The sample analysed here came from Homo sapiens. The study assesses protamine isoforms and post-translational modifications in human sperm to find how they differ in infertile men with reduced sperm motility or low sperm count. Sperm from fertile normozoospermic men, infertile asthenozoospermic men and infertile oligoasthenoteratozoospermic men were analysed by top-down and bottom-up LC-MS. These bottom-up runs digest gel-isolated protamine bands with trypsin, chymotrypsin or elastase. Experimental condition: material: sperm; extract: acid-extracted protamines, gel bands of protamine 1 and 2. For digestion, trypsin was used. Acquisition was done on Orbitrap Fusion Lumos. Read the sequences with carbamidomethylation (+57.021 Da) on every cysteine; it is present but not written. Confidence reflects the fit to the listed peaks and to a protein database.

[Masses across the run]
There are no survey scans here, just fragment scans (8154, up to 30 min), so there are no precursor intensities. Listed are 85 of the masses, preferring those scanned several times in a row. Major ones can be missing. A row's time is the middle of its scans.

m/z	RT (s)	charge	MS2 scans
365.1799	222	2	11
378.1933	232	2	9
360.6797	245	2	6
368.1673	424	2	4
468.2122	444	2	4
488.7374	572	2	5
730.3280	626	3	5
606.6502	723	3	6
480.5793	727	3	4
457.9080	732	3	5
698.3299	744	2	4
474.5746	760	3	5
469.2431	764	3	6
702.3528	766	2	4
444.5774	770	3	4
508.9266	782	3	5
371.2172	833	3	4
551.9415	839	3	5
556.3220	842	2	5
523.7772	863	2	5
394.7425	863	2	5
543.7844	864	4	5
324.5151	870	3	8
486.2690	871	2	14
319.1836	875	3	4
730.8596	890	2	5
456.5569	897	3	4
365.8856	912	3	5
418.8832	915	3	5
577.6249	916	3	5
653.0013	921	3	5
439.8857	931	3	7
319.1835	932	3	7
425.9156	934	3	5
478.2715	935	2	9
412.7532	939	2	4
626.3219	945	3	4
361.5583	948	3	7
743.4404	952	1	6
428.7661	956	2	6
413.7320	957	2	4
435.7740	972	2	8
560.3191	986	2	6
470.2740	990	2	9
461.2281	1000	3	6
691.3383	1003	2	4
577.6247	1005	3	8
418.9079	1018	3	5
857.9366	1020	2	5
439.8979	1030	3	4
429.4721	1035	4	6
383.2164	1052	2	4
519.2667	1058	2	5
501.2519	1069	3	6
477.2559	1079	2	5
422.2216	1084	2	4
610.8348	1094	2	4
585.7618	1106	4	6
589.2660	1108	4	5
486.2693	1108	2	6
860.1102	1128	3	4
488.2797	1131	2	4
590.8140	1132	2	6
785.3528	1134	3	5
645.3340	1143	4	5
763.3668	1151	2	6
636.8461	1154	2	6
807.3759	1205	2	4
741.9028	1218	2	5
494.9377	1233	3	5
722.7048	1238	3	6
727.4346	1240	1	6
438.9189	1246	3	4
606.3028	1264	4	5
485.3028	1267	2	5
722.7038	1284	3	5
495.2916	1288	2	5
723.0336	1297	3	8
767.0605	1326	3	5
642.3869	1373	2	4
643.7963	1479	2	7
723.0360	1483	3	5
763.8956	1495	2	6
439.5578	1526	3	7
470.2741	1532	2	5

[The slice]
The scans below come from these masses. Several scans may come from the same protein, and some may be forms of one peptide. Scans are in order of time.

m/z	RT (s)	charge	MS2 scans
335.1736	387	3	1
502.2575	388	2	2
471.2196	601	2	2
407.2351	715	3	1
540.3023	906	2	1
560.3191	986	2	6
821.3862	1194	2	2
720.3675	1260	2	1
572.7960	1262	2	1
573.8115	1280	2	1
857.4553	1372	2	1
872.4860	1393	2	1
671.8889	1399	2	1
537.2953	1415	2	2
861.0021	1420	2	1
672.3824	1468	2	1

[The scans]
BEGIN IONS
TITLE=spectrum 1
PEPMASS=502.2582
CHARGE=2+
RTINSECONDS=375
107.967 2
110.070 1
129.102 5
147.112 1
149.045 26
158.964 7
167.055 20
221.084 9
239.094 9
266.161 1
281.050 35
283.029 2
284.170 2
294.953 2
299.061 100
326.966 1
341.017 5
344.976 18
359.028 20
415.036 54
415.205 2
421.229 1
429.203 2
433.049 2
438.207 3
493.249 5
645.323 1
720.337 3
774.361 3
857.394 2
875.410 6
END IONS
Peak assignments:
* 147.11 = y1 +K
* 284.17 = y2 +H
* 421.23 = y3 +H
* 645.32 = y5 +SH
* 774.36 = y6 +E
* 875.41 = y7 +T
* 438.21 = y7^2+
* 720.34 = b6
* 857.39 = b7 +H
* 429.20 = b7^2+
* 129.10 = y1-H2O
* 266.16 = y2-H2O
* 493.25 = prec-H2O^2+
* 110.07 = immonium H
Leading candidate: KTESHHHK (good)
Source protein: Histone H2A type 1-A (H2AC1, Q96QV6)

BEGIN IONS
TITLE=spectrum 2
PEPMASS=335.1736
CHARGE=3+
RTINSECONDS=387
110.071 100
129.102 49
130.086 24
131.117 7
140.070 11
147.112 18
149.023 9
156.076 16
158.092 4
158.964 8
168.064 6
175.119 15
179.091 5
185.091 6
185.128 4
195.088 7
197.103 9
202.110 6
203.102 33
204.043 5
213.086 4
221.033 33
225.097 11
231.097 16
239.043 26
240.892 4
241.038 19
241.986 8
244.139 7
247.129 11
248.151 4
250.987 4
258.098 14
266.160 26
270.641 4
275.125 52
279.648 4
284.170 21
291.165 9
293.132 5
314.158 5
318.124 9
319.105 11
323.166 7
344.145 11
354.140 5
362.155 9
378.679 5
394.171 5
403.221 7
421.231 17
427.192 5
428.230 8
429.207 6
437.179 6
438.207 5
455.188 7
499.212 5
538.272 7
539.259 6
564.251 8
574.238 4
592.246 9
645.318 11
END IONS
The same neutral mass as scan 1, in a different charge state and at about the same time. Shared peaks include scan 1's b7^2+, y1, y2, y3, y5 and y7^2+.
Peak assignments:
* 147.11 = y1 +K
* 284.17 = y2 +H
* 421.23 = y3 +H
* 279.65 = y4^2+ +H
* 645.32 = y5 +S
* 323.17 = y5^2+
* 438.21 = y7^2+ +TE
* 429.21 = b7^2+
* 129.10 = y1-H2O
* 130.09 = y1-NH3
* 266.16 = y2-H2O
* 403.22 = y3-H2O
* 314.16 = y5-H2O^2+
* 378.68 = y6-H2O^2+
* 344.15 = internal-SHH-H2O
* 354.14 = internal-ESH
* 362.16 = internal-SHH
* 455.19 = internal-TESH
* 499.21 = internal-SHHH
* 110.07 = immonium H
Leading candidate: KTESHHHK (firm)
Source protein: Histone H2A type 1-A (H2AC1, Q96QV6)

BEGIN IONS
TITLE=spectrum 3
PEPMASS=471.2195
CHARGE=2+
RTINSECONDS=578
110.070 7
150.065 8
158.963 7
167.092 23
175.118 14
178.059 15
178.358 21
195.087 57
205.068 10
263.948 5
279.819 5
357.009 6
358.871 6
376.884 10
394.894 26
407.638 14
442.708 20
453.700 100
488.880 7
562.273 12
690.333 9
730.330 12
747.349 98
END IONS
Peak assignments:
* 175.12 = y1 +R
* 747.35 = y6
* 442.71 = y7^2+ +H
* 195.09 = b2 +GH
* 730.33 = y6-NH3
* 167.09 = a2
* 110.07 = immonium H
Leading candidate: GHLCGNQR (tentative)
Source protein: Extracellular matrix protein 1 (ECM1, Q16610), if the peptide is right

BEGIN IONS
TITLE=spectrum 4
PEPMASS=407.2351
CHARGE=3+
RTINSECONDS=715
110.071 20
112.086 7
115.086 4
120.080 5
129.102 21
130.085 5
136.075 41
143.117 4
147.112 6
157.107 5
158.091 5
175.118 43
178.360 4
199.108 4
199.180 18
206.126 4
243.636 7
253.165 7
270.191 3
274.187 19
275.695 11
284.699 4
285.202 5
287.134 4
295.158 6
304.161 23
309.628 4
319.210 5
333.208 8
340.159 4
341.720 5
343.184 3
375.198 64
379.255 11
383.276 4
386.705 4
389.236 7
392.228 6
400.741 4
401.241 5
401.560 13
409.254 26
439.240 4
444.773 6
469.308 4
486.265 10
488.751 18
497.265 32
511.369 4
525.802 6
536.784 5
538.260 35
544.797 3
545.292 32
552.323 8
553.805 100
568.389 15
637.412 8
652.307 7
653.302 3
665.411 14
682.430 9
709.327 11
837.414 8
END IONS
Peak assignments:
* 175.12 = y1 +R
* 304.16 = y2 +E
* 375.20 = y3 +A
* 538.26 = y4 +Y
* 652.31 = y5 +N
* 709.33 = y6 +G
* 837.41 = y7 +K
* 497.27 = y8^2+ +R
* 553.81 = y9^2+ +L
* 383.28 = b3 +LLR
* 511.37 = b4 +K
* 568.39 = b5 +G
* 284.70 = b5^2+
* 682.43 = b6 +N
* 341.72 = b6^2+
* 157.11 = y1-H2O
* 158.09 = y1-NH3
* 287.13 = y2-NH3
* 488.75 = y8-NH3^2+
* 544.80 = y9-H2O^2+
* 545.29 = y9-NH3^2+
* 275.70 = b5-H2O^2+
* 665.41 = b6-NH3
* 333.21 = b6-NH3^2+
* 199.18 = a2
* 401.56 = prec-NH3^3+
* 270.19 = internal-LR
* 285.20 = internal-RK
* 112.09 = immonium R-NH3
* 136.08 = immonium Y
Leading candidate: LLRKGNYAER (firm)
Source protein: Histone H2A type 1-A (H2AC1, Q96QV6) (or a close relative)

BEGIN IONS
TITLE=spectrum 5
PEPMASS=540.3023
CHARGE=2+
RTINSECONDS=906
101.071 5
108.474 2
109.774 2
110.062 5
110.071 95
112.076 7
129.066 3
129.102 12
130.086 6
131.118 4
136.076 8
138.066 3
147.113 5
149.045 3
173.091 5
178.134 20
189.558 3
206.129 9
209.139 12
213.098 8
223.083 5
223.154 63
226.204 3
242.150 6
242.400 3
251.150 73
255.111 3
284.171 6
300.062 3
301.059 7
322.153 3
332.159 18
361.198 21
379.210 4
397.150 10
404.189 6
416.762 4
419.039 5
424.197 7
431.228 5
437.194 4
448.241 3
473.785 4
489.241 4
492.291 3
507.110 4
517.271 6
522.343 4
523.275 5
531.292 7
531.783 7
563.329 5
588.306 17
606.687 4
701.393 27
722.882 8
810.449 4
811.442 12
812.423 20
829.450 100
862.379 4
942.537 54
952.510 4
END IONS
Peak assignments:
* 404.19 = y3 +RND
* 517.27 = y4 +I
* 588.31 = y5 +A
* 701.39 = y6 +L
* 829.45 = y7 +Q
* 942.54 = y8 +L
* 251.15 = b2 +HL
* 379.21 = b3 +Q
* 492.29 = b4 +L
* 563.33 = b5 +A
* 416.76 = b7^2+ +IR
* 473.79 = b8^2+ +N
* 811.44 = y7-H2O
* 812.42 = y7-NH3
* 361.20 = b3-H2O
* 223.15 = a2
* 531.29 = prec-H2O^2+
* 531.78 = prec-NH3^2+
* 242.15 = internal-LQ
* 101.07 = immonium Q
* 110.07 = immonium H
Leading candidate: HLQLAIRND (firm)
Source protein: Histone H2A type 1-A (H2AC1, Q96QV6) (or a close relative)

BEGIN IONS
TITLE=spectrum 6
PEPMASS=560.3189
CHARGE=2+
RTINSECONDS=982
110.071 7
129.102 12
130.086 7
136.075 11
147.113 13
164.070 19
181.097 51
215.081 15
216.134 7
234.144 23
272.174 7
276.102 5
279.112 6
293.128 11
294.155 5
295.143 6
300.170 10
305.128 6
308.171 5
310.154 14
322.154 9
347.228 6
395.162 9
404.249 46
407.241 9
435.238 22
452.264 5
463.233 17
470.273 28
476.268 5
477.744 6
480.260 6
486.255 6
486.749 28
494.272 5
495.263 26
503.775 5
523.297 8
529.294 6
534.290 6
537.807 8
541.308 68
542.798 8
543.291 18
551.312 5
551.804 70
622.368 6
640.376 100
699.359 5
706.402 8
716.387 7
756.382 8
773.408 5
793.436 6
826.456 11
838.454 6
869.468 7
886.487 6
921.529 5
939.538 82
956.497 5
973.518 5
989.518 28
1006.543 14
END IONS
Peak assignments:
* 147.11 = y1 +K
* 234.14 = y2 +S
* 347.23 = y3 +L
* 404.25 = y4 +G
* 1006.54 = y8
* 503.78 = y8^2+
* 716.39 = b5
* 773.41 = b6 +G
* 886.49 = b7 +L
* 973.52 = b8 +S
* 129.10 = y1-H2O
* 130.09 = y1-NH3
* 216.13 = y2-H2O
* 989.52 = y8-NH3
* 495.26 = y8-NH3^2+
* 699.36 = b5-NH3
* 756.38 = b6-NH3
* 869.47 = b7-NH3
* 435.24 = b7-NH3^2+
* 956.50 = b8-NH3
* 551.31 = prec-H2O^2+
* 551.80 = prec-NH3^2+
Leading candidate: LRLWM[+15.9949]GLSK (speculative) or LRLW[+15.9949]MGLSK (speculative)
Source protein: Polycystin-1 (PKD1, P98161), if the peptide is right

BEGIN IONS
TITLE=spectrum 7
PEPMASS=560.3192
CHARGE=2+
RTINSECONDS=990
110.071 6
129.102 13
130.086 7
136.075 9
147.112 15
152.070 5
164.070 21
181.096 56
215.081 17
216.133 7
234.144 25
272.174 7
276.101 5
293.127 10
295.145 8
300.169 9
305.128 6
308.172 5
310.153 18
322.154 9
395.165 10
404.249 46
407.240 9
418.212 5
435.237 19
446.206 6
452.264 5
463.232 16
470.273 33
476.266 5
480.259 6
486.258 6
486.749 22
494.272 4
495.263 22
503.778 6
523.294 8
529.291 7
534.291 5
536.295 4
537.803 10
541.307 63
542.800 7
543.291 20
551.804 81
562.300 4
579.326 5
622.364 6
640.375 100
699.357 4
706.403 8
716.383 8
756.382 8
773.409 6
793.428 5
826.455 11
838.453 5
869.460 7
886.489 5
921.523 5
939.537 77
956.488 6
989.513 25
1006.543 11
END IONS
Peak assignments:
* 147.11 = y1 +K
* 234.14 = y2 +S
* 404.25 = y4 +GL
* 1006.54 = y8
* 503.78 = y8^2+
* 716.38 = b5
* 773.41 = b6 +G
* 886.49 = b7 +L
* 129.10 = y1-H2O
* 130.09 = y1-NH3
* 216.13 = y2-H2O
* 989.51 = y8-NH3
* 495.26 = y8-NH3^2+
* 699.36 = b5-NH3
* 756.38 = b6-NH3
* 869.46 = b7-NH3
* 435.24 = b7-NH3^2+
* 956.49 = b8-NH3
* 551.80 = prec-NH3^2+
Leading candidate: LRLWM[+15.9949]GLSK (speculative) or LRLW[+15.9949]MGLSK (speculative)
Source protein: Polycystin-1 (PKD1, P98161), if the peptide is right

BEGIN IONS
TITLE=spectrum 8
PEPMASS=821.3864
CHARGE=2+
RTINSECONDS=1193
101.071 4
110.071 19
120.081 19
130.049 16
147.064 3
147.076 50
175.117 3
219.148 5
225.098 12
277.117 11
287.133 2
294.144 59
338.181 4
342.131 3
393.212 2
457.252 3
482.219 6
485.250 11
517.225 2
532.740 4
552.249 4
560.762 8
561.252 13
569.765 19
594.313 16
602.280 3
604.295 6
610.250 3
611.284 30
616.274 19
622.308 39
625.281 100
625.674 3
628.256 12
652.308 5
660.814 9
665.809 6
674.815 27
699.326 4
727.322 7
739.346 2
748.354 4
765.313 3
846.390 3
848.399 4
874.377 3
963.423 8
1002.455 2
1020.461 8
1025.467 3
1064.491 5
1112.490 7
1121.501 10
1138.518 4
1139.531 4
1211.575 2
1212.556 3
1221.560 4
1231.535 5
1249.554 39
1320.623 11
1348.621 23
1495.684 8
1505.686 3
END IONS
Peak assignments:
* 147.08 = y1 +Q
* 294.14 = y2 +F
* 393.21 = y3 +V
* 1020.46 = y9
* 225.10 = b2 +HS
* 338.18 = b3 +L
* 485.25 = b4 +F
* 622.31 = b5 +H
* 848.40 = b7 +PE
* 963.42 = b8 +D
* 482.22 = b8^2+
* 532.74 = b9^2+ +T
* 1121.50 = b10 +G
* 561.25 = b10^2+
* 1249.55 = b11 +Q
* 625.28 = b11^2+
* 1348.62 = b12 +V
* 674.82 = b12^2+
* 1495.68 = b13 +F
* 748.35 = b13^2+
* 130.05 = y1-NH3
* 277.12 = y2-NH3
* 1002.46 = y9-H2O
* 604.30 = b5-H2O
* 552.25 = b10-H2O^2+
* 1231.54 = b11-H2O
* 616.27 = b11-H2O^2+
* 665.81 = b12-H2O^2+
* 739.35 = b13-H2O^2+
* 457.25 = a4
* 594.31 = a5
* 1221.56 = a11
* 1320.62 = a12
* 287.13 = internal-TGQ
* 342.13 = internal-PED
* 628.26 = internal-PEDTGQ
* 101.07 = immonium Q
* 110.07 = immonium H
* 120.08 = immonium F
Leading candidate: HSLFHPEDTGQVFQ (firm)
Source protein: Prostate-specific antigen (KLK3, P07288)

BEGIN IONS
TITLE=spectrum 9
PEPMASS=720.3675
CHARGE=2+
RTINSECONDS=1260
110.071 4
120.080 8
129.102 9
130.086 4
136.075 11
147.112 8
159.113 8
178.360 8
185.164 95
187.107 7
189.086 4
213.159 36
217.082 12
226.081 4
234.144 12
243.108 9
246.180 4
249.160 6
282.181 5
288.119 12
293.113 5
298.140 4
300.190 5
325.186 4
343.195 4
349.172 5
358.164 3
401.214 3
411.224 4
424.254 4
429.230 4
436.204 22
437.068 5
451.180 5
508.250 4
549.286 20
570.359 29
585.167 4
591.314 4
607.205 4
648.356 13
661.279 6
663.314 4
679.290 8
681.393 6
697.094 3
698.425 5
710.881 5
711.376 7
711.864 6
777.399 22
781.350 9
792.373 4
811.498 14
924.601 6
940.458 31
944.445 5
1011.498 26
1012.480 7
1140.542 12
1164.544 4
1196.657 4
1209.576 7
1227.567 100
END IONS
Peak assignments:
* 147.11 = y1 +K
* 234.14 = y2 +S
* 349.17 = y3 +D
* 436.20 = y4 +S
* 549.29 = y5 +L
* 648.36 = y6 +V
* 777.40 = y7 +E
* 940.46 = y8 +Y
* 1011.50 = y9 +A
* 1140.54 = y10 +E
* 1227.57 = y11 +S
* 213.16 = b2 +LV
* 300.19 = b3 +S
* 429.23 = b4 +E
* 792.37 = b7 +AYE
* 129.10 = y1-H2O
* 130.09 = y1-NH3
* 1209.58 = y11-H2O
* 282.18 = b3-H2O
* 411.22 = b4-H2O
* 185.16 = a2
* 711.86 = prec-NH3^2+
* 159.11 = internal-VS-CO
* 187.11 = internal-VS
* 189.09 = internal-SE-CO
* 217.08 = internal-SE
* 288.12 = internal-SEA
* 293.11 = internal-YE
* 451.18 = internal-SEAY
* 136.08 = immonium Y
Leading candidate: LVSEAYEVLSDSK (firm)
Source protein: DnaJ homolog subfamily B member 8 (DNAJB8, Q8NHS0)

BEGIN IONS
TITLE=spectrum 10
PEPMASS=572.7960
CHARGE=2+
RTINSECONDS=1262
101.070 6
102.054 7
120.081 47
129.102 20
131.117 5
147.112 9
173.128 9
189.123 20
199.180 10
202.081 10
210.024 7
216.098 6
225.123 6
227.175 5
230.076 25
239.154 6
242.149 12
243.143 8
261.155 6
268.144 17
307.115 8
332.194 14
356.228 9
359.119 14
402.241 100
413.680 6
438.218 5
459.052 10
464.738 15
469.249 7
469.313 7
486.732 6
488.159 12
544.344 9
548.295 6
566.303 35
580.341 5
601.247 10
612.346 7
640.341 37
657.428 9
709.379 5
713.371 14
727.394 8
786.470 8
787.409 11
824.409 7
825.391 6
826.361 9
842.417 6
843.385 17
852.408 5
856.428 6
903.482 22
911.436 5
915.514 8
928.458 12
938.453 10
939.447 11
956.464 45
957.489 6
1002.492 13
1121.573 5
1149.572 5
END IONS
Peak assignments:
* 189.12 = y2 +LG
* 544.34 = y5 +NKL
* 657.43 = y6 +L
* 786.47 = y7 +E
* 915.51 = y8 +E
* 230.08 = b2 +ND
* 359.12 = b3 +E
* 488.16 = b4 +E
* 601.25 = b5 +L
* 843.39 = b7 +NK
* 956.46 = b8 +L
* 826.36 = b7-NH3
* 413.68 = b7-NH3^2+
* 938.45 = b8-H2O
* 939.45 = b8-NH3
* 202.08 = a2
* 356.23 = internal-LNK
* 469.31 = internal-LNKL
* 102.05 = immonium E
Leading candidate: NDEELNKLLG (firm)
Source protein: Histone H2A type 1-A (H2AC1, Q96QV6) (or a close relative)

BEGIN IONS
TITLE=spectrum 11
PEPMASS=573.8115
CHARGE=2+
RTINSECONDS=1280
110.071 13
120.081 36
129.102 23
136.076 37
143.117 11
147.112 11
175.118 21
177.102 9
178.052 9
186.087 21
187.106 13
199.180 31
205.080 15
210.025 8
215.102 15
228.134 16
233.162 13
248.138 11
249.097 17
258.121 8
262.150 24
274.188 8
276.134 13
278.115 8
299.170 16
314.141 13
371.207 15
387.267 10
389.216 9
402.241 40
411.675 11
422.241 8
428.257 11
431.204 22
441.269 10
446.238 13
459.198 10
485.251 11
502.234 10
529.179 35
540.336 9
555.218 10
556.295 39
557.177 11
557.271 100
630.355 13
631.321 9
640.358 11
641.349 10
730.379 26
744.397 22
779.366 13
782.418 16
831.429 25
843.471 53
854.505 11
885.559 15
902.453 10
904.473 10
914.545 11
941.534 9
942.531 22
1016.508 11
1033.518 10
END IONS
Peak assignments:
* 175.12 = y1 +R
* 274.19 = y2 +V
* 831.43 = y7
* 630.36 = b6
* 744.40 = b7 +N
Leading candidate: TLTSNLNEVR (fair)
Source protein: Collectin-12 (COLEC12, Q5KU26), if the peptide is right

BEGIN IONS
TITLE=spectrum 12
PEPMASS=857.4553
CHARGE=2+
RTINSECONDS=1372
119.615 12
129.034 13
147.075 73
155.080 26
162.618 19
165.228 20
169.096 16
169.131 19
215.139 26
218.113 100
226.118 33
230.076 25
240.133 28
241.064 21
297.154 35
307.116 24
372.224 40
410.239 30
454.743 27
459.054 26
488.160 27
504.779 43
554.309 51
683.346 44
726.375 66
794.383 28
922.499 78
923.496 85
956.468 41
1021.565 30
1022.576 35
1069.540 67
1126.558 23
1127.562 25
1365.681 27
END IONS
Against scan 10, the neutral mass is about 569.32 Da heavier. Shared peaks include that scan's b2, b4 and b8.
Peak assignments:
* 147.08 = y1 +Q
* 218.11 = y2 +A
* 230.08 = b2 +ND
* 488.16 = b4 +EE
* 956.47 = b8
* 1069.54 = b9 +L
* 1126.56 = b10 +G
* 1365.68 = b13-H2O
* 683.35 = b13-H2O^2+
* 1127.56 = b10 isotope
Leading candidate: NDEELNKLLGGVTIAQ (good)
Source protein: Histone H2A type 1-A (H2AC1, Q96QV6) (or a close relative)

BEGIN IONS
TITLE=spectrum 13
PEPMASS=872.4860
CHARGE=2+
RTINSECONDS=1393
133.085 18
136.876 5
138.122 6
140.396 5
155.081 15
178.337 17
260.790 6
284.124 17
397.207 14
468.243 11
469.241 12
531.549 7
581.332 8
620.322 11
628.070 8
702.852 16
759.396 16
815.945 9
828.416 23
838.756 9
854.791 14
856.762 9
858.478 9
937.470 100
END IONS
Peak assignments:
* 937.47 = y7
* 469.24 = y7^2+
* 468.24 = b5
* 581.33 = b6 +L
Leading candidate: VGVDPLIIPTDYWKK (tentative)
Source protein: Xaa-Pro aminopeptidase 1 (XPNPEP1, Q9NQW7), if the peptide is right

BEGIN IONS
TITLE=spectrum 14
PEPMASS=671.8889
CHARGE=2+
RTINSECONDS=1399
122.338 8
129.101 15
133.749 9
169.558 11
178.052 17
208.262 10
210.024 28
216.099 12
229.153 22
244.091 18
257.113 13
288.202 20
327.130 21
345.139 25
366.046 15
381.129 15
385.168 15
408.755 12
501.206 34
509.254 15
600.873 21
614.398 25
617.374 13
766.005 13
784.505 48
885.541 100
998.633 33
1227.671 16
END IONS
Peak assignments:
* 288.20 = y2 +RI
* 614.40 = y5 +NVL
* 784.51 = y7 +GL
* 885.54 = y8 +T
* 998.63 = y9 +I
* 244.09 = b3 +DAG
* 345.14 = b4 +T
* 327.13 = b4-H2O
* 216.10 = a3
Leading candidate: DAGTITGLNVLRI (firm)
Source protein: Heat shock-related 70 kDa protein 2 (HSPA2, P54652)

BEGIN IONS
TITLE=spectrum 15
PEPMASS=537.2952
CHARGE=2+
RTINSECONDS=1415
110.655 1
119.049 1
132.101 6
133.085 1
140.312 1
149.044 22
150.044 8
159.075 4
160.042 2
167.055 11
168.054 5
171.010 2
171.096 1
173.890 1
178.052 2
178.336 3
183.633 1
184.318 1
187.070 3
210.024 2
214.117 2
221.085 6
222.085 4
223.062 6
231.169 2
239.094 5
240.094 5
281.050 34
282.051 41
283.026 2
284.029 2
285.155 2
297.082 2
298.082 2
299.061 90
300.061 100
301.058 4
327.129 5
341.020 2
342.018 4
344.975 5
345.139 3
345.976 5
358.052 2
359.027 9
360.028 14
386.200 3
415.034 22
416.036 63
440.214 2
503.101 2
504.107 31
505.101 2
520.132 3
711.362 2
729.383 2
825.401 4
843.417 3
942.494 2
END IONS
Peak assignments:
* 132.10 = y1 +L
* 231.17 = y2 +V
* 187.07 = b2 +DA
* 345.14 = b4 +GT
* 843.42 = b9
* 942.49 = b10 +V
* 327.13 = b4-H2O
* 440.21 = b5-H2O
* 711.36 = b8-H2O
* 825.40 = b9-H2O
* 159.08 = a2
Leading candidate: DAGTITGLNVL (good)
Source protein: Heat shock-related 70 kDa protein 2 (HSPA2, P54652)

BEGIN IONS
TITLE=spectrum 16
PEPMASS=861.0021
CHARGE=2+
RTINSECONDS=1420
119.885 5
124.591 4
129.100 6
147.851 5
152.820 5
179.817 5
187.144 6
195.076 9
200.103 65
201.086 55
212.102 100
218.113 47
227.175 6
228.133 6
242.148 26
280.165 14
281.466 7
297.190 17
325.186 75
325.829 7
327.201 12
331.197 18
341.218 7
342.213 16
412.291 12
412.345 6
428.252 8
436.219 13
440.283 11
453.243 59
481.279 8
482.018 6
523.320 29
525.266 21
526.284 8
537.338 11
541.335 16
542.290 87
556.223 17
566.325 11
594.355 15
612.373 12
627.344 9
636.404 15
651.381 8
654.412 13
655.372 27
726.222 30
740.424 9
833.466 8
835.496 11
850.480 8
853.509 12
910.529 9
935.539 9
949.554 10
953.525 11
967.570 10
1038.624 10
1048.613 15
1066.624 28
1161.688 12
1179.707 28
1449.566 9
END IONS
Peak assignments:
* 218.11 = y2 +QA
* 331.20 = y3 +I
* 542.29 = y5 +PN
* 655.37 = y6 +L
* 227.18 = b2 +LL
* 341.22 = b4 +GG
* 440.28 = b5 +V
* 541.34 = b6 +T
* 654.41 = b7 +I
* 853.51 = b9 +AQ
* 910.53 = b10 +G
* 967.57 = b11 +G
* 1066.62 = b12 +V
* 1179.71 = b13 +L
* 200.10 = y2-H2O
* 201.09 = y2-NH3
* 525.27 = y5-NH3
* 523.32 = b6-H2O
* 636.40 = b7-H2O
* 835.50 = b9-H2O
* 949.55 = b11-H2O
* 1048.61 = b12-H2O
* 1161.69 = b13-H2O
* 412.29 = a5
* 1038.62 = a12
* 212.10 = internal-PN
* 228.13 = internal-NI
* 242.15 = internal-IQ
* 325.19 = internal-LPN
* 327.20 = internal-LGGV
* 453.24 = internal-PNIQ
Leading candidate: LLGGVTIAQGGVLPNIQA (firm)
Source protein: Histone H2A type 1-A (H2AC1, Q96QV6) (or a close relative)

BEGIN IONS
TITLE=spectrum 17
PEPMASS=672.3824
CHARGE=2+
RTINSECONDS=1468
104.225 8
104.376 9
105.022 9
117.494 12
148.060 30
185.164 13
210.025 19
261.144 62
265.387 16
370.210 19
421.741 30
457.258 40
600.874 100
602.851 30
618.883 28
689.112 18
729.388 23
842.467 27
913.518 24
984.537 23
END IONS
Peak assignments:
* 148.06 = y1 +E
* 261.14 = y2 +L
* 370.21 = b5
* 729.39 = b8 +PVY
* 842.47 = b9 +L
* 913.52 = b10 +A
* 984.54 = b11 +A
Leading candidate: IGAGAPVYLAAVLE (firm)
Source protein: Histone H2A type 1-A (H2AC1, Q96QV6)

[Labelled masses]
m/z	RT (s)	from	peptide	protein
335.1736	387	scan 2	KTESHHHK	H2AC1
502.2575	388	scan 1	KTESHHHK	H2AC1
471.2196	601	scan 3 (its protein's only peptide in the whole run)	GHLCGNQR (only a guess)	ECM1, if the peptide is right (rests on one peptide)
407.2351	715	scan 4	LLRKGNYAER	H2AC1 (or a close relative)
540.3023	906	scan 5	HLQLAIRND	H2AC1 (or a close relative)
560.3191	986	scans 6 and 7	LRLWM[+15.9949]GLSK (only a guess)	PKD1, if the peptide is right
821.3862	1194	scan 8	HSLFHPEDTGQVFQ	KLK3
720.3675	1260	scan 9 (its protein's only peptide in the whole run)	LVSEAYEVLSDSK	DNAJB8 (rests on one peptide)
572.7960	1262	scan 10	NDEELNKLLG	H2AC1 (or a close relative)
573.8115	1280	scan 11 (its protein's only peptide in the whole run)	TLTSNLNEVR (uncertain)	COLEC12, if the peptide is right (rests on one peptide)
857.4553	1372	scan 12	NDEELNKLLGGVTIAQ	H2AC1 (or a close relative)
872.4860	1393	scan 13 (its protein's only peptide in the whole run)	VGVDPLIIPTDYWKK (uncertain)	XPNPEP1, if the peptide is right (rests on one peptide)
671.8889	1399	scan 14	DAGTITGLNVLRI	HSPA2
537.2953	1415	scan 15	DAGTITGLNVL	HSPA2
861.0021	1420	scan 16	LLGGVTIAQGGVLPNIQA	H2AC1 (or a close relative)
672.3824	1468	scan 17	IGAGAPVYLAAVLE	H2AC1

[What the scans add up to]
- Scans 1, 2, 4, 5, 10, 12, 16 and 17: 7 peptides of Histone H2A type 1-A (H2AC1, Q96QV6). These scans cover residues 34-57, 83-114 and 120-127 of its 131 residues. 5 of the peptides could also come from a close relative.
- Scans 14 and 15: 2 peptides of Heat shock-related 70 kDa protein 2 (HSPA2, P54652). These scans cover residues 161-173 of its 639 residues.